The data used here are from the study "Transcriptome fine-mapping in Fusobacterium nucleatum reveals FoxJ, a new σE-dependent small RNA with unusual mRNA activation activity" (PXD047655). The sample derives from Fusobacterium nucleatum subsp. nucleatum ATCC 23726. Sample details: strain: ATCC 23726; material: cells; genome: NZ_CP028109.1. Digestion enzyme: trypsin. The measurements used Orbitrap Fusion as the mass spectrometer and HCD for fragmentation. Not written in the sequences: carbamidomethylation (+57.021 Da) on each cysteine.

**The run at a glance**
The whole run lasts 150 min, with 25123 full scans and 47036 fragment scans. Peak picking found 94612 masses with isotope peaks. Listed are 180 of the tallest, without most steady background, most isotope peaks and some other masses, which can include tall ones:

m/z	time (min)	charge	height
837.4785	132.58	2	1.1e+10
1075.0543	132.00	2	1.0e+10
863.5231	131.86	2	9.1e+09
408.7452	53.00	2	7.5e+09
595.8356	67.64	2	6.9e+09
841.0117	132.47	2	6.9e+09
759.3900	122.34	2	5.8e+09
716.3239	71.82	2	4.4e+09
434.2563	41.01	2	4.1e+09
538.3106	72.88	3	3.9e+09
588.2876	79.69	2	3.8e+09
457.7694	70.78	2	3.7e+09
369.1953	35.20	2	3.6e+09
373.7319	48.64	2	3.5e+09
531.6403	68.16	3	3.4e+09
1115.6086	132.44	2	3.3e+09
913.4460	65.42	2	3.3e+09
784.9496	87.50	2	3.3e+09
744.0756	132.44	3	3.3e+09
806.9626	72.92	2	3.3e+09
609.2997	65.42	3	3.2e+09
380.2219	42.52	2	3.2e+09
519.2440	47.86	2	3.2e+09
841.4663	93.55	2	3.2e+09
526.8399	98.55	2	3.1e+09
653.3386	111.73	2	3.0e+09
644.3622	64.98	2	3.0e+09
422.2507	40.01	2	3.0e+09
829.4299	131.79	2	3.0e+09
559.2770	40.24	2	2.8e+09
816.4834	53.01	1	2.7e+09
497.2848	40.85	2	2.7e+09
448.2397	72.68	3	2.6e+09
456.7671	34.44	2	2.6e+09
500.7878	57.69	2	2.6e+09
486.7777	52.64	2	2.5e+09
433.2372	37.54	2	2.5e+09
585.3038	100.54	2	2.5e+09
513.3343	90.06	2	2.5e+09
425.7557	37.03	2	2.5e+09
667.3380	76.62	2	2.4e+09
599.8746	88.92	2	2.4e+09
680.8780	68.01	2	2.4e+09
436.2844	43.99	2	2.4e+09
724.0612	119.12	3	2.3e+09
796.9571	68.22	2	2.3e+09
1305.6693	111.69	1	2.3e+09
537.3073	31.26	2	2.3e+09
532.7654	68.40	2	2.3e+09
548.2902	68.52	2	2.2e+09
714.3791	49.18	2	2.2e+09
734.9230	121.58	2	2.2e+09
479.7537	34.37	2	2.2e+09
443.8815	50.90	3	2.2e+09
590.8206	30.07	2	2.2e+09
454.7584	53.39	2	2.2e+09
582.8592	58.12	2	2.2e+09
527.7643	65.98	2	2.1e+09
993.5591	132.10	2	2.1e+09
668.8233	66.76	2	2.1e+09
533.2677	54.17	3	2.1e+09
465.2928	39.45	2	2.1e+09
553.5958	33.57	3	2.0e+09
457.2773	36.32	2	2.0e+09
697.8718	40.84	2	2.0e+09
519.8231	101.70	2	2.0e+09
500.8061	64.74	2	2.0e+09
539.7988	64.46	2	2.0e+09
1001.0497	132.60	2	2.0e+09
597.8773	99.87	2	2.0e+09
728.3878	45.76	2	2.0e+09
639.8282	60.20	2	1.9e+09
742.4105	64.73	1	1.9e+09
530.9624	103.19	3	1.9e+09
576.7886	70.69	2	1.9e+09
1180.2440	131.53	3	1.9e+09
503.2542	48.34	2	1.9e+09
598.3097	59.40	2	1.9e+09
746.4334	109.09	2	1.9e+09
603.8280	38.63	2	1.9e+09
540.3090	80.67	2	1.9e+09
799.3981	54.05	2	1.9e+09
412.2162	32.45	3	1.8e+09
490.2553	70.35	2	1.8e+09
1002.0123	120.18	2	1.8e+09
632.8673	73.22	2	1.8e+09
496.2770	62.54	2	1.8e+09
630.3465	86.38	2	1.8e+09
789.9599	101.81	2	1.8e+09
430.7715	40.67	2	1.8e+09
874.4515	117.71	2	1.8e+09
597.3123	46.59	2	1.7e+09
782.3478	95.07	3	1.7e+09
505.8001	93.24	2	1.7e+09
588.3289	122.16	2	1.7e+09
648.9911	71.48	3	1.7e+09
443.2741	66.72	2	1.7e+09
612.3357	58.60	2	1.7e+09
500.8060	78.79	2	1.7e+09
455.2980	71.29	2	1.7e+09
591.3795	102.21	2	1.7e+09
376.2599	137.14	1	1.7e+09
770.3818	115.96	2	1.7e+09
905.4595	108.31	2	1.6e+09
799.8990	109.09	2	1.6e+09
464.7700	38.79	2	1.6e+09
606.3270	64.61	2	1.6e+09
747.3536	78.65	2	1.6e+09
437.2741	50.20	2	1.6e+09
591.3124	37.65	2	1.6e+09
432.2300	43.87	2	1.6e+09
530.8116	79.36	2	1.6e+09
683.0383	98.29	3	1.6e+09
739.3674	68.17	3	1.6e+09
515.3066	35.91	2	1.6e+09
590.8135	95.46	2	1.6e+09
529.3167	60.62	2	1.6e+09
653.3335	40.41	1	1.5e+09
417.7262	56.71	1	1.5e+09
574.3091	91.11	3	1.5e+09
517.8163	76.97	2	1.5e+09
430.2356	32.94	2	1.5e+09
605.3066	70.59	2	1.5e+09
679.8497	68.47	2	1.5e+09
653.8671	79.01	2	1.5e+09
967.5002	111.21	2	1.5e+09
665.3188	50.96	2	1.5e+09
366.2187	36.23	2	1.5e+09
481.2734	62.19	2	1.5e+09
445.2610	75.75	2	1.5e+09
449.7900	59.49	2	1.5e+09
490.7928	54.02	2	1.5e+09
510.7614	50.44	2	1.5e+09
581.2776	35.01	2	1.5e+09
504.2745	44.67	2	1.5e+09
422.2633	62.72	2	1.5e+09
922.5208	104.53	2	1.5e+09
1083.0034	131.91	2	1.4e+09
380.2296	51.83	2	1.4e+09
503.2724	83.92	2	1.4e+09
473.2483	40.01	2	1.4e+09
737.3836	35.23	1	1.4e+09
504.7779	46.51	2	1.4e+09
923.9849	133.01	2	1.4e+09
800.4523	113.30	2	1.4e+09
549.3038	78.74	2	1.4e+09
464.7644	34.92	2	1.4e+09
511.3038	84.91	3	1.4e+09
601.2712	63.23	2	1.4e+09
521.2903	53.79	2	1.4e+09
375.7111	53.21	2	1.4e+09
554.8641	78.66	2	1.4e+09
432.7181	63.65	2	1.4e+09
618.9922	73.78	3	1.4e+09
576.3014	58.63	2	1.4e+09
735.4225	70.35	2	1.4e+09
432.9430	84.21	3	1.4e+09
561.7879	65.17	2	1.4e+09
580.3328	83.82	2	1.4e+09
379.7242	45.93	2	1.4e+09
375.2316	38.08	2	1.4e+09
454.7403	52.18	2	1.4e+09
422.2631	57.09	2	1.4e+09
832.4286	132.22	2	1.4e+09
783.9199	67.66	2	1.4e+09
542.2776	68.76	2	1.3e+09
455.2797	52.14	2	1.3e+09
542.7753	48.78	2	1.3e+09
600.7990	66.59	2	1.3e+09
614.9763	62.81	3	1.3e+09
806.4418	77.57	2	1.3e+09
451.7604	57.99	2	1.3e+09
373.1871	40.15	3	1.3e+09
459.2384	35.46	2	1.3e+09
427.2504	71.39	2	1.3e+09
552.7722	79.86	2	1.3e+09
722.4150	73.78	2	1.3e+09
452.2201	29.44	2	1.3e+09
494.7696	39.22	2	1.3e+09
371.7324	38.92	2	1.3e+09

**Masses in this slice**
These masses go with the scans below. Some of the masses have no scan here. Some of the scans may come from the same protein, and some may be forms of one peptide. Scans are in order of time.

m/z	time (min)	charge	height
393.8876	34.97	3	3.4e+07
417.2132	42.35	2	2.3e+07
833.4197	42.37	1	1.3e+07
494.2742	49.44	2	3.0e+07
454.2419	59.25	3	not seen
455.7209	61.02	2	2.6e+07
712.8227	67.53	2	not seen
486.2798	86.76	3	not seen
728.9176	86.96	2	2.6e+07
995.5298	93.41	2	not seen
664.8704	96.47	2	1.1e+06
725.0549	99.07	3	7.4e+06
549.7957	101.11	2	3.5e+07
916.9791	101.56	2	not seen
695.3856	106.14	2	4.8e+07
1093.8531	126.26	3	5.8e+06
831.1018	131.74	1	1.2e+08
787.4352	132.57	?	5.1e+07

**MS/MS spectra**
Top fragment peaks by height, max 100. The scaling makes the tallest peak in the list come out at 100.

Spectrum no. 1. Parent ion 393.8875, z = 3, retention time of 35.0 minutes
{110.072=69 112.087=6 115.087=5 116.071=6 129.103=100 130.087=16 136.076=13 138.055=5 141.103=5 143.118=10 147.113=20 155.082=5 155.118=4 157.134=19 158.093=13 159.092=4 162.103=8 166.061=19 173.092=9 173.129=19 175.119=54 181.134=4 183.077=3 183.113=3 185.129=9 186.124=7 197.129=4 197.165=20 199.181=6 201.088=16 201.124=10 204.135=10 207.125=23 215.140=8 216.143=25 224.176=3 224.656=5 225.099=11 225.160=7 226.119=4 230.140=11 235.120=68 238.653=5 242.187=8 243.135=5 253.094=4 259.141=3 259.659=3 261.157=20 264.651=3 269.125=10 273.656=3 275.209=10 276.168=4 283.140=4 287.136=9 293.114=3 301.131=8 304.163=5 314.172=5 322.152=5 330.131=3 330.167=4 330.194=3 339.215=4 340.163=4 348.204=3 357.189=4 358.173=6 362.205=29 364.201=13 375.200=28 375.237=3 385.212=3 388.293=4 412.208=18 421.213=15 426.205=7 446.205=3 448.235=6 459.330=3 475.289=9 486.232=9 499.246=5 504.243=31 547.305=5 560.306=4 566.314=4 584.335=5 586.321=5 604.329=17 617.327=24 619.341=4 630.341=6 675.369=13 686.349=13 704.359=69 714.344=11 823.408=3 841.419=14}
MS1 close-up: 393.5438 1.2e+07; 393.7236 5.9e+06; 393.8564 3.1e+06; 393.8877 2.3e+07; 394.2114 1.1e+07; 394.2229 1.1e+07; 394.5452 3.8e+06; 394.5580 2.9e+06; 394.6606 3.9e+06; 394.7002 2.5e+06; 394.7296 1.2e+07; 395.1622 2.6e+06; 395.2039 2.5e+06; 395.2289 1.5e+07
Candidates:
1. KIPHSLEAER (confidence 99%)
Fragment matches:
175.119: y1+
304.163: y2+
375.200: y3+
504.243: y4+
617.327: y5+
704.359: y6+
841.419: y7+
421.213: y7++
242.187: b2+
238.653: b4++
158.093: y1-NH3+
287.136: y2-NH3+
357.189: y3-H2O+
358.173: y3-NH3+
486.232: y4-H2O+
686.349: y6-H2O+
823.408: y7-H2O+
412.208: y7-H2O++
224.176: b2-H2O+
225.160: b2-NH3+
230.140: b4-NH3++
273.656: b5-NH3++
322.152: internal PHS
330.131: internal EAE
330.167: internal SLE
348.204: internal IPH
110.072: imm(H)
112.087: imm(R-NH3)
Likely interfering peptide: LAEITGGK, 2+, precursor 394.73. Ions: y1+ 147.113, b2+ 185.129, y2+ 204.135, y3+ 261.157, b3+ 314.172, y4+ 362.205, y5+ 475.289, y6+ 604.329, y7+ 675.369

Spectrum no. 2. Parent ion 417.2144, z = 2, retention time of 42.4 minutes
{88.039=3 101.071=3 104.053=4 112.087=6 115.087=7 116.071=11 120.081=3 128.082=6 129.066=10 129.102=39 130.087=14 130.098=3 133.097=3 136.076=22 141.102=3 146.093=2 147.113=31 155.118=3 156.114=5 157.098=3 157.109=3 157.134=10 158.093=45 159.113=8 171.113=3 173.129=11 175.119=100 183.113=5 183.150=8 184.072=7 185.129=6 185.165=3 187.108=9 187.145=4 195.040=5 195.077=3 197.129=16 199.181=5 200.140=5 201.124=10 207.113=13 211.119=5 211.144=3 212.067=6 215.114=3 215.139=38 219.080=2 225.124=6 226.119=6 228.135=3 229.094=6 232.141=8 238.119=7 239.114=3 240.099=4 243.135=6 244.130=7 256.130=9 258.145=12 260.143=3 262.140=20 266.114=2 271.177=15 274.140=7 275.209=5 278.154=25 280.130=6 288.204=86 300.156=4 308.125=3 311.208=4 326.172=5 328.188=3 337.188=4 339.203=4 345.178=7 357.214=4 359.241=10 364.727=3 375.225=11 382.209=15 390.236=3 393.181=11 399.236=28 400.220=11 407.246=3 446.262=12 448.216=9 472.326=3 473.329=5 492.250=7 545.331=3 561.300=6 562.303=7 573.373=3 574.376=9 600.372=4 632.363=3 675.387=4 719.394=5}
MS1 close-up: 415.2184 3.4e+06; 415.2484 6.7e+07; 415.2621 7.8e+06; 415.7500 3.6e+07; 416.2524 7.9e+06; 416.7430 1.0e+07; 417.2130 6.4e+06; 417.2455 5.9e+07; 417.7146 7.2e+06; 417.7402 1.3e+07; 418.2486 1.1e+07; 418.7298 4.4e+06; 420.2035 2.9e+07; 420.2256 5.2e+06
Candidates:
1. NNIVDMK (confidence 85%)
2. anything else (confidence 15%)
Fragment matches:
147.113: y1+
278.154: y2+
393.181: y3+
492.250: y4+
229.094: b2+
129.102: y1-H2O+
130.087: y1-NH3+
260.143: y2-H2O+
212.067: b2-NH3+
88.039: imm(D)
104.053: imm(M)
Likely interfering peptide: LSSVALDK, 2+, precursor 416.74. Ions: b2+ 201.124, y2+ 262.140, y3+ 375.225, y4+ 446.262, y5+ 545.331, y6+ 632.363, y7+ 719.394

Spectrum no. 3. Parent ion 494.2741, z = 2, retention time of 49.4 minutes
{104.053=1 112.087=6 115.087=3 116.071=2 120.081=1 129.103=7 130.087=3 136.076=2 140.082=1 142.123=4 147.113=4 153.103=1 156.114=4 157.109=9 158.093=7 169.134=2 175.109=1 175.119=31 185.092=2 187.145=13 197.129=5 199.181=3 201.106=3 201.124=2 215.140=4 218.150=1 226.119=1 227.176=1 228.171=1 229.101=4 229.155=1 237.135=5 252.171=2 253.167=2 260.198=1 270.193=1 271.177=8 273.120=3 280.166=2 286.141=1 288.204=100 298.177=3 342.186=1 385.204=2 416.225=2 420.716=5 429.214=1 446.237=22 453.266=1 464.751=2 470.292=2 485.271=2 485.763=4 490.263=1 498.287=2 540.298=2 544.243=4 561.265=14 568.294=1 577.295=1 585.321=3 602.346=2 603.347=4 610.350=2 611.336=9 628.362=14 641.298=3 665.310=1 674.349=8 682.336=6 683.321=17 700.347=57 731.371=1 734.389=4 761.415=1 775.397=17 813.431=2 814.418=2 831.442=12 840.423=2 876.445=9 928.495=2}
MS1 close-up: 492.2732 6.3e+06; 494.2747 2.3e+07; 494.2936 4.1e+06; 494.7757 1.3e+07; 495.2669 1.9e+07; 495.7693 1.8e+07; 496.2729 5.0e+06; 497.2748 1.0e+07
Candidates:
1. RPMLSDLR (confidence 99%)
Fragment matches:
175.119: y1+
288.204: y2+
490.263: y4+
603.347: y5+
734.389: y6+
831.442: y7+
416.225: y7++
385.204: b3+
498.287: b4+
585.321: b5+
700.347: b6+
813.431: b7+
157.109: y1-H2O+
158.093: y1-NH3+
270.193: y2-H2O+
271.177: y2-NH3+
814.418: y7-NH3+
237.135: b2-NH3+
568.294: b5-NH3+
682.336: b6-H2O+
683.321: b6-NH3+
470.292: a4+
485.271: p-H2O++
485.763: p-NH3++
201.106: internal PM-CO
201.124: internal LS
229.101: internal PM
342.186: internal PML
544.243: internal PMLSD
104.053: imm(M)
112.087: imm(R-NH3)
Likely interfering peptide: ITTLDGVDR, 2+, precursor 495.27. Ions: b2+ 215.140, y4+ 446.237, y5+ 561.265, y6+ 674.349, y7+ 775.397, y8+ 876.445

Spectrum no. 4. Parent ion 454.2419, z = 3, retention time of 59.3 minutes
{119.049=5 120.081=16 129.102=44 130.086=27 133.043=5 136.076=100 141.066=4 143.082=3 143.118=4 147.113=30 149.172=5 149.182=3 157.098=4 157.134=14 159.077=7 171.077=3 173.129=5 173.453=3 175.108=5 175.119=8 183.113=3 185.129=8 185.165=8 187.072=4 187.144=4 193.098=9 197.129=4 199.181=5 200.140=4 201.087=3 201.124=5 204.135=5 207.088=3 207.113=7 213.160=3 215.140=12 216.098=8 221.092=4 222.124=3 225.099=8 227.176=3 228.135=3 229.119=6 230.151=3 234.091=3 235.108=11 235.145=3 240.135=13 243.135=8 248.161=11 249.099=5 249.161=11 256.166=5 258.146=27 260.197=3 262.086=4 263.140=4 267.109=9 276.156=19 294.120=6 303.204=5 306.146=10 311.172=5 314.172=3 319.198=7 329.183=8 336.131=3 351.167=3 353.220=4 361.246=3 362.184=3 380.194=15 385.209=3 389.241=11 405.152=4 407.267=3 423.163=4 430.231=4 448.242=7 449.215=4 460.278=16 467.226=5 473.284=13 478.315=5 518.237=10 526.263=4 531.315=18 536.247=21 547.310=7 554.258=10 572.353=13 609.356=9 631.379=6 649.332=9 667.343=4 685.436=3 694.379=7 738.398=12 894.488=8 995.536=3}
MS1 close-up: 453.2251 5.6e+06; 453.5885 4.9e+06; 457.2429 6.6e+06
Candidates:
1. IEHSSIYAAIEK (confidence 99%)
Fragment matches:
147.113: y1+
276.156: y2+
389.241: y3+
460.278: y4+
531.315: y5+
694.379: y6+
894.488: y8+
243.135: b2+
380.194: b3+
467.226: b4+
554.258: b5+
667.343: b6+
129.102: y1-H2O+
130.086: y1-NH3+
258.146: y2-H2O+
362.184: b3-H2O+
449.215: b4-H2O+
536.247: b5-H2O+
649.332: b6-H2O+
215.140: a2+
526.263: a5+
448.242: p-H2O+++
143.082: internal AA
157.134: internal AI-CO
173.129: internal SI-CO
183.113: internal SI-H2O
185.129: internal AI
201.124: internal SI
207.088: internal HS-H2O
207.113: internal YA-CO
225.099: internal HS
235.108: internal YA
249.099: internal EH-H2O
256.166: internal AAI
267.109: internal EH
306.146: internal YAA
314.172: internal AIE
385.209: internal AAIE
136.076: imm(Y)

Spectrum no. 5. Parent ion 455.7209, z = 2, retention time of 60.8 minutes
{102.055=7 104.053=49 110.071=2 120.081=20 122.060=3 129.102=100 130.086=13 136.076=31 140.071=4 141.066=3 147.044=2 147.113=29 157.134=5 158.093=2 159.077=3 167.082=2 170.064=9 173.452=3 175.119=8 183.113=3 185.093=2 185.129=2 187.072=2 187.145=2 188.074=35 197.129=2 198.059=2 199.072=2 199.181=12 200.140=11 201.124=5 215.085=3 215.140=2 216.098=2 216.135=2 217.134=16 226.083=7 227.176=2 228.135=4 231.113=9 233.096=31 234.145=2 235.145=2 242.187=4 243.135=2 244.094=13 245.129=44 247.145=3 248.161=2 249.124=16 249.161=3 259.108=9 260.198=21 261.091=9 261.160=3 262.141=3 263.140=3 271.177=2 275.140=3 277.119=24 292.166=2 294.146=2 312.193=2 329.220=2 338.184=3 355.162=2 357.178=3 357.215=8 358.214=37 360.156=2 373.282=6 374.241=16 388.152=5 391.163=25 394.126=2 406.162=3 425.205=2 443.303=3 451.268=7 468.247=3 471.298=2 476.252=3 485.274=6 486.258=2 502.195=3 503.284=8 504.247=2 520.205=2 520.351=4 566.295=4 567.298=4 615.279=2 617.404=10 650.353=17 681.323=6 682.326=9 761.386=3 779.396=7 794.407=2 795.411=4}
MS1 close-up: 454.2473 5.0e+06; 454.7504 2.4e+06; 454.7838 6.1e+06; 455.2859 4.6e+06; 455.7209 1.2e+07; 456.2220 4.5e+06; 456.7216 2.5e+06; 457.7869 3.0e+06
Candidates:
1. MEFENLK (confidence 99%)
Fragment matches:
147.113: y1+
260.198: y2+
374.241: y3+
503.284: y4+
650.353: y5+
779.396: y6+
261.091: b2+
129.102: y1-H2O+
130.086: y1-NH3+
242.187: y2-H2O+
357.215: y3-NH3+
485.274: y4-H2O+
486.258: y4-NH3+
761.386: y6-H2O+
233.096: a2+
357.178: internal ENL
388.152: internal EFE-H2O
391.163: internal FEN
406.162: internal EFE
504.247: internal FENL
520.205: internal EFEN
102.055: imm(E)
104.053: imm(M)
120.081: imm(F)
Likely interfering peptide: IIDDYIR, 2+, precursor 454.25. Ions: y1+ 175.119, b2+ 227.176, y3+ 451.268, y4+ 566.295, y5+ 681.323, y6+ 794.407

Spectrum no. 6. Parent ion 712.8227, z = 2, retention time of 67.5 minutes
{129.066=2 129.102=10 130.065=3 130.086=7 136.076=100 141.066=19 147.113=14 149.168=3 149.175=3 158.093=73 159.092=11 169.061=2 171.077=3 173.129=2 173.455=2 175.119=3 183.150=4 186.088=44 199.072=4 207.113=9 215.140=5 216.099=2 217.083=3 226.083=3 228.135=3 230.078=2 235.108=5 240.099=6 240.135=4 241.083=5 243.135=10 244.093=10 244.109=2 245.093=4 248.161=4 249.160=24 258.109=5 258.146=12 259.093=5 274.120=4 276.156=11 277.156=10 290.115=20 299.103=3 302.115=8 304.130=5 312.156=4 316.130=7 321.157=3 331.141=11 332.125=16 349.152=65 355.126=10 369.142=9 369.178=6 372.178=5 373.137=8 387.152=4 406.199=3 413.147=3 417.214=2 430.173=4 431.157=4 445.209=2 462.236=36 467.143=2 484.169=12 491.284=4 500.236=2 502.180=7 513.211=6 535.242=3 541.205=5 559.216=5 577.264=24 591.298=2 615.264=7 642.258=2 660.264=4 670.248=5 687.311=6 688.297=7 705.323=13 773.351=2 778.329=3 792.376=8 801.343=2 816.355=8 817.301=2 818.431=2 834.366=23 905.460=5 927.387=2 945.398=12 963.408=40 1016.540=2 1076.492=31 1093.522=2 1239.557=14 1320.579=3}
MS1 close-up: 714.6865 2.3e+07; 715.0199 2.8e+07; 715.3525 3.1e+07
Candidates:
1. NAYLEEQDWEK (confidence 99%)
Fragment matches:
147.113: y1+
276.156: y2+
577.264: y4+
705.323: y5+
834.366: y6+
1076.492: y8+
1239.557: y9+
186.088: b2+
349.152: b3+
462.236: b4+
963.408: b8+
129.102: y1-H2O+
130.086: y1-NH3+
258.146: y2-H2O+
687.311: y5-H2O+
688.297: y5-NH3+
816.355: y6-H2O+
169.061: b2-NH3+
331.141: b3-H2O+
332.125: b3-NH3+
445.209: b4-NH3+
945.398: b8-H2O+
158.093: a2+
321.157: a3+
207.113: internal AY-CO
215.140: internal LE-CO
216.099: internal QD-CO
235.108: internal AY
240.099: internal EQ-H2O
241.083: internal EE-H2O
243.135: internal LE
244.093: internal QD
249.160: internal YL-CO
258.109: internal EQ
259.093: internal EE
274.120: internal DW-CO
277.156: internal YL
302.115: internal DW
316.130: internal WE
355.126: internal EQD-H2O
369.142: internal EEQ-H2O
372.178: internal LEE
373.137: internal EQD
387.152: internal EEQ
406.199: internal YLE
413.147: internal DWE-H2O
430.173: internal QDW
431.157: internal DWE
500.236: internal LEEQ
502.180: internal EEQD
535.242: internal YLEE
559.216: internal EQDW
136.076: imm(Y)
159.092: imm(W)

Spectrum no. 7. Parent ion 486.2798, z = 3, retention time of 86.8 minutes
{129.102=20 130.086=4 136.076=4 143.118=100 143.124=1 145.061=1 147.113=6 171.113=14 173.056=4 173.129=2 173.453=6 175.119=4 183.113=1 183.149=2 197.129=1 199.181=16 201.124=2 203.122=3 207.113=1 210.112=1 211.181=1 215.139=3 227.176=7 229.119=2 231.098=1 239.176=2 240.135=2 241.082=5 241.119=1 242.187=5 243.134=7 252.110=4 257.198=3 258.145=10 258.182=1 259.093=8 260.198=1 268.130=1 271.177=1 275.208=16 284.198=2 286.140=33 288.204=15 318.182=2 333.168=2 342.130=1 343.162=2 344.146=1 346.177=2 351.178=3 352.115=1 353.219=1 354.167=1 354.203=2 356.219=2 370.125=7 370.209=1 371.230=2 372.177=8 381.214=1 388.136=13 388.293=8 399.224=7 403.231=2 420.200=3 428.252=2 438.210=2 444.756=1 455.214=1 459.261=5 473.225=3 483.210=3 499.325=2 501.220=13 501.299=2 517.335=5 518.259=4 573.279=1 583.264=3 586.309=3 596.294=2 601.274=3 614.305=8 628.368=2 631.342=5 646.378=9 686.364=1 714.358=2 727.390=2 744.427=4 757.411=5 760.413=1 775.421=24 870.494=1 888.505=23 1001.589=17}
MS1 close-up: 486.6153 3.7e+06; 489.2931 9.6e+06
Candidates:
1. GIDGILIEEEIKK (confidence 99%)
Fragment matches:
147.113: y1+
275.208: y2+
388.293: y3+
517.335: y4+
646.378: y5+
775.421: y6+
888.505: y7+
444.756: y7++
1001.589: y8+
501.299: y8++
171.113: b2+
286.140: b3+
343.162: b4+
129.102: y1-H2O+
130.086: y1-NH3+
257.198: y2-H2O+
258.182: y2-NH3+
499.325: y4-H2O+
628.368: y5-H2O+
757.411: y6-H2O+
870.494: y7-H2O+
268.130: b3-H2O+
143.118: a2+
258.145: a3+
145.061: internal DG-CO
173.056: internal DG
199.181: internal IL-CO
201.124: internal ID-CO
215.139: internal IE-CO
227.176: internal IL
229.119: internal ID
231.098: internal EE-CO
241.082: internal EE-H2O
242.187: internal IK
243.134: internal IE
259.093: internal EE
284.198: internal GIL
353.219: internal EIK-H2O
354.167: internal IEE-H2O
356.219: internal LIE
370.125: internal EEE-H2O
371.230: internal EIK
372.177: internal IEE
388.136: internal EEE
399.224: internal IDGI
501.220: internal IEEE

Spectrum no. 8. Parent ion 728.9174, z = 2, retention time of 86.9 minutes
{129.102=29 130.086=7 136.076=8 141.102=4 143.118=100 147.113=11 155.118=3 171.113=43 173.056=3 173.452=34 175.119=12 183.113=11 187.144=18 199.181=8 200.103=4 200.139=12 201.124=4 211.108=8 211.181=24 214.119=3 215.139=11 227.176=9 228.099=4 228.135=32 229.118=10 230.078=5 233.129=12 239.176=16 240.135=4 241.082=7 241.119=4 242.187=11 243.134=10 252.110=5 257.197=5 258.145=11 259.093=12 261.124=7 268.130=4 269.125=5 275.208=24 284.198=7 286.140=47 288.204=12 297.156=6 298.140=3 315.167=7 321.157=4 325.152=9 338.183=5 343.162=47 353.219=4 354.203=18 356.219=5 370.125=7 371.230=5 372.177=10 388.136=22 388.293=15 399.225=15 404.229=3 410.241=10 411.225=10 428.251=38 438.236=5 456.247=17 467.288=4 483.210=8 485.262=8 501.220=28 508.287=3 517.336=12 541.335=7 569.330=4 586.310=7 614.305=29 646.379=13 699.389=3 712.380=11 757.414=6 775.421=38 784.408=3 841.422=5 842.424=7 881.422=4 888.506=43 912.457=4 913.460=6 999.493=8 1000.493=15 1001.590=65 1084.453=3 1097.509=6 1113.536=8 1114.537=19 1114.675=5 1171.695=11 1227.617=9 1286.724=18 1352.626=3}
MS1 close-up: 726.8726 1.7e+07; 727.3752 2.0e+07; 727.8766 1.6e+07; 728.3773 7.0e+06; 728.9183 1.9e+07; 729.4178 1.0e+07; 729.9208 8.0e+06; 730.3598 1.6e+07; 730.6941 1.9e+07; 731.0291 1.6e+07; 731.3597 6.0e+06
The same neutral mass as scan 7, at another charge and at about the same time. Recurring here: scan 7's y1+, y2+, y3+, y4+, y5+, y6+, y7+ and y8+.
Candidates:
1. GIDGILIEEEIKK (confidence 99%)
Fragment matches:
147.113: y1+
275.208: y2+
388.293: y3+
517.336: y4+
646.379: y5+
775.421: y6+
888.506: y7+
1001.590: y8+
1114.675: y9+
1171.695: y10+
1286.724: y11+
171.113: b2+
286.140: b3+
343.162: b4+
456.247: b5+
569.330: b6+
129.102: y1-H2O+
130.086: y1-NH3+
257.197: y2-H2O+
757.414: y6-H2O+
268.130: b3-H2O+
325.152: b4-H2O+
438.236: b5-H2O+
143.118: a2+
258.145: a3+
315.167: a4+
428.251: a5+
541.335: a6+
173.056: internal DG
199.181: internal IL-CO
201.124: internal ID-CO
215.139: internal IE-CO
227.176: internal IL
229.118: internal ID
241.082: internal EE-H2O
242.187: internal IK
243.134: internal IE
259.093: internal EE
284.198: internal GIL
353.219: internal EIK-H2O
356.219: internal LIE
370.125: internal EEE-H2O
371.230: internal EIK
372.177: internal IEE
388.136: internal EEE
399.225: internal IDGI
485.262: internal LIEE
501.220: internal IEEE
Likely interfering peptide: ININSAEGFGIYR, 2+, precursor 727.38. Ions: y1+ 175.119, b2+ 228.135, y2+ 338.183, y4+ 508.287, y6+ 712.380, y7+ 841.422, y8+ 912.457, y9+ 999.493, y10+ 1113.536

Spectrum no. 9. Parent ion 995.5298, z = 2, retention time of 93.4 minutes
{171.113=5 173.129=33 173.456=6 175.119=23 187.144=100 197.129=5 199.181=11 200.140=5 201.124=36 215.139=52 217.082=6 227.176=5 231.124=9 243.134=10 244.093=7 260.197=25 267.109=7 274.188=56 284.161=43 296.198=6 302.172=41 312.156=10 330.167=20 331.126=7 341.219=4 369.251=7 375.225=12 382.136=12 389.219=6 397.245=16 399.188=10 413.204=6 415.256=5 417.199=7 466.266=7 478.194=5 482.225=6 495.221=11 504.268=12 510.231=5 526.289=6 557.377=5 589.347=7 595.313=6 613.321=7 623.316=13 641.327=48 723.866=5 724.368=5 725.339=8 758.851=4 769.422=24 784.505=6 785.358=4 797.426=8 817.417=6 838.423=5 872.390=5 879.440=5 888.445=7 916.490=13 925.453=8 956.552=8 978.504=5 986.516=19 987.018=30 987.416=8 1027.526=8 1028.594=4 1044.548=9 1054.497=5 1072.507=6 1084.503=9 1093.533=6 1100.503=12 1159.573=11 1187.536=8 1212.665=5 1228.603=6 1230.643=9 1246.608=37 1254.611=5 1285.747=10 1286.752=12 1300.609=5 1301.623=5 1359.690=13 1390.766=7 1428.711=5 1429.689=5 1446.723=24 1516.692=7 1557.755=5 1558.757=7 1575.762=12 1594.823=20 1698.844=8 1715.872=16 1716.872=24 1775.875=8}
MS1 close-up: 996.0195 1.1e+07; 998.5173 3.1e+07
Candidates:
1. RLGNVGAEITQLAYNDVR via the M+1 peak (confidence 55%)
2. anything else (confidence 45%)
Fragment matches:
175.119: y1+
274.188: y2+
389.219: y3+
978.504: y8+
797.426: b8+
1715.872: b16+
1698.844: b16-NH3+
986.516: p-NH3++
987.018: p-NH3++ isotope
1716.872: b16+ isotope

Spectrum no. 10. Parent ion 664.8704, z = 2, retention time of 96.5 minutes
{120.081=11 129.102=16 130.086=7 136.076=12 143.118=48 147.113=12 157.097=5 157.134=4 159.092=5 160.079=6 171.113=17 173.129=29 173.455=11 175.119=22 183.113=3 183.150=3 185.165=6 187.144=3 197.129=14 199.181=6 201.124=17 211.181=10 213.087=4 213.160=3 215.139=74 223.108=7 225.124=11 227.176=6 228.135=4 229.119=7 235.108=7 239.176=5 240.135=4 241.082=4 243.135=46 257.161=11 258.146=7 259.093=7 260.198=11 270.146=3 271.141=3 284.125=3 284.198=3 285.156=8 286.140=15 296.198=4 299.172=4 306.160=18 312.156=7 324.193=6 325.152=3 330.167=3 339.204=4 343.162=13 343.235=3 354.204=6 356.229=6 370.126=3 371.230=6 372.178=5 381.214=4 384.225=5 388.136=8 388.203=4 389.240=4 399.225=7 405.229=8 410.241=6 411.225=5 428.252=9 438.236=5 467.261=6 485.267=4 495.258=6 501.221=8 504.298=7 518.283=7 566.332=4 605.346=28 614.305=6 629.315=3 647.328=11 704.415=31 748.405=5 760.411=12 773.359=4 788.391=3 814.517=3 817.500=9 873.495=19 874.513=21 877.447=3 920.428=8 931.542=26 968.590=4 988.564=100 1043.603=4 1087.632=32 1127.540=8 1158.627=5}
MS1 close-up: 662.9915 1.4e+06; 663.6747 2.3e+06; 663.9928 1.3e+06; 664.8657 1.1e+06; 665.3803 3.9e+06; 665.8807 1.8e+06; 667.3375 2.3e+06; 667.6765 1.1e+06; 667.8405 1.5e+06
Compared with scan 7, this peptide measures about 128.09 Da lighter. The peaks in common include scan 7's b2+, b3+, b4+ and y1+. Shifted by that mass: that scan's y3+ to 260.198 (y2+ here), y4+ to 389.240 (y3+ here), y5+ to 518.283 (y4+ here), y6+ to 647.328 (y5+ here), y7+ to 760.411 (y6+ here).
Candidates:
1. GIDGILIEEEIK (confidence 99%)
Fragment matches:
147.113: y1+
260.198: y2+
389.240: y3+
518.283: y4+
647.328: y5+
760.411: y6+
873.495: y7+
1043.603: y9+
1158.627: y10+
171.113: b2+
286.140: b3+
343.162: b4+
129.102: y1-H2O+
130.086: y1-NH3+
371.230: y3-H2O+
629.315: y5-H2O+
325.152: b4-H2O+
438.236: b5-H2O+
143.118: a2+
258.146: a3+
284.198: internal GIL
370.126: internal EEE-H2O
372.178: internal IEE
388.136: internal EEE
501.221: internal IEEE
Likely interfering peptide: ELVGGGLVTVMVR, 2+, precursor 665.38. Ions: y1+ 175.119, b2+ 243.135, b4+ 399.225, y3+ 405.229, y4+ 504.298, y5+ 605.346, y6+ 704.415, y7+ 817.500, y9+ 931.542, y10+ 988.564, y11+ 1087.632

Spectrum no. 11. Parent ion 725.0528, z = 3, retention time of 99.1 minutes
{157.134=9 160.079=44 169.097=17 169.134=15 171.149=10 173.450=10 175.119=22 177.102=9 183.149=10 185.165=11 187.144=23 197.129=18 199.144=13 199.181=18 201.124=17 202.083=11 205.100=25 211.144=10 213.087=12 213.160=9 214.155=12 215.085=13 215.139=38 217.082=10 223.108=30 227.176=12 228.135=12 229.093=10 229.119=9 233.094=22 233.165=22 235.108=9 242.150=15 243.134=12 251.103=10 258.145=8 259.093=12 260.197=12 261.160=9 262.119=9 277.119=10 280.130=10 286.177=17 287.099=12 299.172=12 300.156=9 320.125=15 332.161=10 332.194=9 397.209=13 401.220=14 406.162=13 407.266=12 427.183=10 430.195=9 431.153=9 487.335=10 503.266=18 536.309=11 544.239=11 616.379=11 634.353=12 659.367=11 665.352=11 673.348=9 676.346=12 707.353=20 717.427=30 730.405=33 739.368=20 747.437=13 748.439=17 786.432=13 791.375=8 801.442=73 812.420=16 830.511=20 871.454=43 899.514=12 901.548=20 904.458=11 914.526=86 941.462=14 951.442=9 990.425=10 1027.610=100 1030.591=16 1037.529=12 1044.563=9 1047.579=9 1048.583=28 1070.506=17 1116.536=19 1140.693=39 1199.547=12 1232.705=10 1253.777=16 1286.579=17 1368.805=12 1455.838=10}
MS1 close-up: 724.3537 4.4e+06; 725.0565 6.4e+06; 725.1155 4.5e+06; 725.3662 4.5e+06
Candidates:
1. MTSGLNNSDLIILAARPAMGK (confidence 99%)
Fragment matches:
503.266: y5+
659.367: y6+
730.405: y7+
801.442: y8+
401.220: y8++
914.526: y9+
1027.610: y10+
1140.693: y11+
1253.777: y12+
1368.805: y13+
1455.838: y14+
233.094: b2+
320.125: b3+
215.085: b2-H2O+
205.100: a2+
258.145: internal SGL
430.195: internal NSDL
431.153: internal NNSD

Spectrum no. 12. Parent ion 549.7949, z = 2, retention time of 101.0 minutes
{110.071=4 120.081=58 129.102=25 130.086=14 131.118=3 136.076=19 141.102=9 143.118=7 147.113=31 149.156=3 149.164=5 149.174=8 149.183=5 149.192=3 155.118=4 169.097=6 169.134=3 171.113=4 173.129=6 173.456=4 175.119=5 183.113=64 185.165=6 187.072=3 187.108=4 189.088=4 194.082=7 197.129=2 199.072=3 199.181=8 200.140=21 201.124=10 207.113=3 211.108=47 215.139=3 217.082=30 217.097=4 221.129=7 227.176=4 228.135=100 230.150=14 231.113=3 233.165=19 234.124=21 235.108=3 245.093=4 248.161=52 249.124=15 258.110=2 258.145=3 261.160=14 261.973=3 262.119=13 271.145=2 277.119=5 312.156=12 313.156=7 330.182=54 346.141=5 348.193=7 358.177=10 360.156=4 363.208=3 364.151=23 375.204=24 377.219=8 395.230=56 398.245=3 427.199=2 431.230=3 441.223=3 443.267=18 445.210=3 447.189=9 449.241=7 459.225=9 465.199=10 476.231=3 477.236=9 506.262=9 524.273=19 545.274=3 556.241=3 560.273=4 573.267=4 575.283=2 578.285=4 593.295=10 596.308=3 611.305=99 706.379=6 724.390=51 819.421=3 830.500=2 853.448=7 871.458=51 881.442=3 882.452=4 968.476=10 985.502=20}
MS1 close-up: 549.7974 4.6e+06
Candidates:
1. LNFLSEFTK (confidence 99%)
Fragment matches:
147.113: y1+
248.161: y2+
395.230: y3+
524.273: y4+
611.305: y5+
724.390: y6+
871.458: y7+
985.502: y8+
228.135: b2+
375.204: b3+
129.102: y1-H2O+
130.086: y1-NH3+
230.150: y2-H2O+
377.219: y3-H2O+
506.262: y4-H2O+
593.295: y5-H2O+
706.379: y6-H2O+
853.448: y7-H2O+
968.476: y8-NH3+
211.108: b2-NH3+
358.177: b3-NH3+
200.140: a2+
173.129: internal LS-CO
183.113: internal LS-H2O
189.088: internal SE-CO
199.072: internal SE-H2O
201.124: internal LS
217.082: internal SE
221.129: internal FT-CO
231.113: internal FT-H2O
233.165: internal FL-CO
234.124: internal NF-CO
249.124: internal FT
261.160: internal FL
262.119: internal NF
277.119: internal EF
330.182: internal FLS-H2O
346.141: internal SEF-H2O
348.193: internal FLS
364.151: internal SEF
465.199: internal SEFT
477.236: internal FLSE
120.081: imm(F)

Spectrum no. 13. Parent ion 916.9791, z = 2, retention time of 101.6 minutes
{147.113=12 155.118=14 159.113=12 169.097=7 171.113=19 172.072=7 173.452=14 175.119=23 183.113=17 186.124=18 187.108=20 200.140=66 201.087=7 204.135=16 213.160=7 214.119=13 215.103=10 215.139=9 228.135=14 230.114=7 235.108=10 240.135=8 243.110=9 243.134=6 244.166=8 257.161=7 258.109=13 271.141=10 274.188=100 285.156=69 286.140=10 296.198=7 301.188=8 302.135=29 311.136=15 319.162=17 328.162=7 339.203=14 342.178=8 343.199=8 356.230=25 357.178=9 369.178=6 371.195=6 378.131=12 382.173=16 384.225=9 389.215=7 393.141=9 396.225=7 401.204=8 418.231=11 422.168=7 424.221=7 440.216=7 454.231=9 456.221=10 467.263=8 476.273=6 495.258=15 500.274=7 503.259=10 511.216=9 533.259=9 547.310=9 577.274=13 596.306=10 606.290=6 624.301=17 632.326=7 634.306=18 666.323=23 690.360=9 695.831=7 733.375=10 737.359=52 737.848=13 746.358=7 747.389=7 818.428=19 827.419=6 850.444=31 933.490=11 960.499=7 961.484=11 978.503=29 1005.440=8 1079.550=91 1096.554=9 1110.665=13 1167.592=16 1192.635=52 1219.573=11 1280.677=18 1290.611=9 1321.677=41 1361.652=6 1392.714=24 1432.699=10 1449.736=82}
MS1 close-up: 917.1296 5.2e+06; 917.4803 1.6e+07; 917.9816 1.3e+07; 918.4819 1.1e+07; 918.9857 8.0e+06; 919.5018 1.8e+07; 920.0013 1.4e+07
Candidates:
1. LGNVGAEITQLAYNDVR (confidence 99%)
Fragment matches:
175.119: y1+
274.188: y2+
389.215: y3+
503.259: y4+
666.323: y5+
737.359: y6+
850.444: y7+
978.503: y8+
1079.550: y9+
1192.635: y10+
1321.677: y11+
1392.714: y12+
1449.736: y13+
171.113: b2+
285.156: b3+
384.225: b4+
960.499: y8-H2O+
961.484: y8-NH3+
1432.699: y13-NH3+
424.221: b5-NH3+
495.258: b6-NH3+
624.301: b7-NH3+
257.161: a3+
356.230: a4+
172.072: internal GN
186.124: internal NV-CO
187.108: internal DV-CO
201.087: internal AE
214.119: internal NV
215.103: internal DV
215.139: internal IT
228.135: internal VGA
230.114: internal TQ
235.108: internal AY
243.134: internal EI
258.109: internal GAE
271.141: internal GNV
328.162: internal GNVG
342.178: internal NVGA
343.199: internal ITQ
357.178: internal VGAE
371.195: internal GAEI
393.141: internal YND

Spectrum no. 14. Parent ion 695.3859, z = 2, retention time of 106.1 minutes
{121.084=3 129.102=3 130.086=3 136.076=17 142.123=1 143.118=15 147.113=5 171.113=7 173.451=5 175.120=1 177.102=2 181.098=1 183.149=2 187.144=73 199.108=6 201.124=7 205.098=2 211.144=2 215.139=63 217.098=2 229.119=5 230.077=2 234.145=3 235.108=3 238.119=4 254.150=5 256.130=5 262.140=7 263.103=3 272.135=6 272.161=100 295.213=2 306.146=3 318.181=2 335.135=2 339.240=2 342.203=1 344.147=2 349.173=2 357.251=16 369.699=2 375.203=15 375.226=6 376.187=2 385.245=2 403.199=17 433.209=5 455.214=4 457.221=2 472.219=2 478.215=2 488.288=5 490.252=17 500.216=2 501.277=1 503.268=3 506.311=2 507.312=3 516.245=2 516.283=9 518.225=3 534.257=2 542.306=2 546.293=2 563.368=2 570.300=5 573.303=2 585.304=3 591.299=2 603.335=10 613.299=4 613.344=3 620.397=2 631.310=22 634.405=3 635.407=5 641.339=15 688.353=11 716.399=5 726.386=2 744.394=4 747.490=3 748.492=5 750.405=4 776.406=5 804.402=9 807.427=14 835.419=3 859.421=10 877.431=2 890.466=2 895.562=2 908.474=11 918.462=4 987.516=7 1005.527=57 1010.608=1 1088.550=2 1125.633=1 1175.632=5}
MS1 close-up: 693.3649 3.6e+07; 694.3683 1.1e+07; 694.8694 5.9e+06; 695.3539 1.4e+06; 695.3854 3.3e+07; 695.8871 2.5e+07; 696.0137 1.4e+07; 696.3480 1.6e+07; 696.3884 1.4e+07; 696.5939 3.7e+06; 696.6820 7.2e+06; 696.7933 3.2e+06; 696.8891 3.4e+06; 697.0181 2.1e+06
Candidates:
1. TLGIPTGFIDLDK (confidence 99%)
Fragment matches:
147.113: y1+
262.140: y2+
375.226: y3+
490.252: y4+
603.335: y5+
750.405: y6+
807.427: y7+
908.474: y8+
1005.527: y9+
503.268: y9++
1175.632: y11+
215.139: b2+
272.161: b3+
385.245: b4+
129.102: y1-H2O+
130.086: y1-NH3+
890.466: y8-H2O+
987.516: y9-H2O+
254.150: b3-H2O+
187.144: a2+
357.251: a4+
143.118: internal LG-CO
171.113: internal LG
177.102: internal GF-CO
181.098: internal PT-H2O
183.149: internal IP-CO
199.108: internal PT
201.124: internal ID-CO
205.098: internal GF
211.144: internal IP
229.119: internal ID
238.119: internal PTG-H2O
256.130: internal PTG
306.146: internal TGF
318.181: internal GFI
342.203: internal IDL
344.147: internal DLD
376.187: internal FID
403.199: internal PTGF
433.209: internal GFID
516.283: internal PTGFI
631.310: internal PTGFID
Likely interfering peptide: RDGGAIAYLGNYFPLEDSK, 3+, precursor 696.01. Ions: y2+ 234.145, b2+ 272.135, y3+ 349.173, y4+ 478.215, b6+ 570.300, y5+ 591.299, b7+ 641.339, y6+ 688.353, b8+ 804.402, y7+ 835.419, b11+ 1088.550

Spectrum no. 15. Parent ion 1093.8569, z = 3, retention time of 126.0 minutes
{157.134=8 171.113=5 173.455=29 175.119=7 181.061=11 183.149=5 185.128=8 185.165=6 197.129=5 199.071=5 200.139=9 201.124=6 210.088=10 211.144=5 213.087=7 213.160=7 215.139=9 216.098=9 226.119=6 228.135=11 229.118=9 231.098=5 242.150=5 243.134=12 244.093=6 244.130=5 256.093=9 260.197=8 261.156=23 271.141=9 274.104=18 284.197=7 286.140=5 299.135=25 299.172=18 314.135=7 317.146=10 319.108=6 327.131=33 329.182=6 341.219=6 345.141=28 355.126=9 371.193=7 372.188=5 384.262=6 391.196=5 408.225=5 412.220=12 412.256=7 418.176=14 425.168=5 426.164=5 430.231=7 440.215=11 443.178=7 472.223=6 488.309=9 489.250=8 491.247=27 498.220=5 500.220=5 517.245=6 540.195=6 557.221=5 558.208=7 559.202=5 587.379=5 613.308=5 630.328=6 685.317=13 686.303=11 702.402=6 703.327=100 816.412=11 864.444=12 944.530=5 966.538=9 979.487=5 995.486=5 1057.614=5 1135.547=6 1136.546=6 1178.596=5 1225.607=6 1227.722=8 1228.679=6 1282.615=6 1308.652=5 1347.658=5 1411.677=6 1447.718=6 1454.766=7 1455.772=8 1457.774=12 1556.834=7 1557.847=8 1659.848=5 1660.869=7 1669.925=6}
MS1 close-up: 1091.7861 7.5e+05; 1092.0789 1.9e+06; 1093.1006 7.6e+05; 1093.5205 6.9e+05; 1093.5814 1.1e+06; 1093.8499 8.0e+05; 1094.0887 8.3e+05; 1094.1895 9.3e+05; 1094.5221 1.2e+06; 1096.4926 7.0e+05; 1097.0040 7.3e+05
Candidates:
1. ESGAIEQDADIVAFLYREEYYIPDTENK via the M+1 peak (confidence 85%)
2. anything else (confidence 15%)
Fragment matches:
261.156: y2+
491.247: y4+
703.327: y6+
816.412: y7+
1282.615: y21++
274.104: b3+
345.141: b4+
244.130: y2-NH3+
372.188: y3-H2O+
685.317: y6-H2O+
686.303: y6-NH3+
199.071: b2-H2O+
256.093: b3-H2O+
327.131: b4-H2O+
440.215: b5-H2O+
995.486: b18-H2O++
317.146: a4+
216.098: internal SGA
242.150: internal GAI
284.197: internal IVA
314.135: internal PDT
329.182: internal SGAI
371.193: internal IEQ
443.178: internal PDTE
557.221: internal PDTEN

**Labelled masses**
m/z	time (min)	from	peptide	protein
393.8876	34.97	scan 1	KIPHSLEAER	dnaB
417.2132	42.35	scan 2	NNIVDMK	dnaB
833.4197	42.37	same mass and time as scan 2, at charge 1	NNIVDMK	dnaB
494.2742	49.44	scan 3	RPMLSDLR	dnaB
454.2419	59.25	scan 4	IEHSSIYAAIEK	dnaB
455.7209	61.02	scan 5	MEFENLK	dnaB
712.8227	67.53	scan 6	NAYLEEQDWEK	dnaB
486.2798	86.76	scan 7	GIDGILIEEEIKK	dnaB
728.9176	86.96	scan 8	GIDGILIEEEIKK	dnaB
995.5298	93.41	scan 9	RLGNVGAEITQLAYNDVR via the M+1 peak (uncertain)	dnaB, if the peptide is right
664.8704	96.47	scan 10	GIDGILIEEEIK	dnaB
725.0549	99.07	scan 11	MTSGLNNSDLIILAARPAMGK	dnaB
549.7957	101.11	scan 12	LNFLSEFTK	dnaB
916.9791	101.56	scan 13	LGNVGAEITQLAYNDVR	dnaB
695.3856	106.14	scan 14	TLGIPTGFIDLDK	dnaB
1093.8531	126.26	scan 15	ESGAIEQDADIVAFLYREEYYIPDTENK via the M+1 peak	dnaB
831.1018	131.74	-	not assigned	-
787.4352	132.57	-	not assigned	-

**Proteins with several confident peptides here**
- Scans 1, 2, 3, 4, 5, 6, 7, 8, 10, 11, 12, 13, 14 and 15: 13 peptides of Replicative DNA helicase (dnaB, D5RCV0). These scans cover residues 1-17, 45-56, 63-75, 117-133, 156-162, 182-215, 263-273, 374-409 and 429-437 of its 446 residues. Scan 9 may belong here too.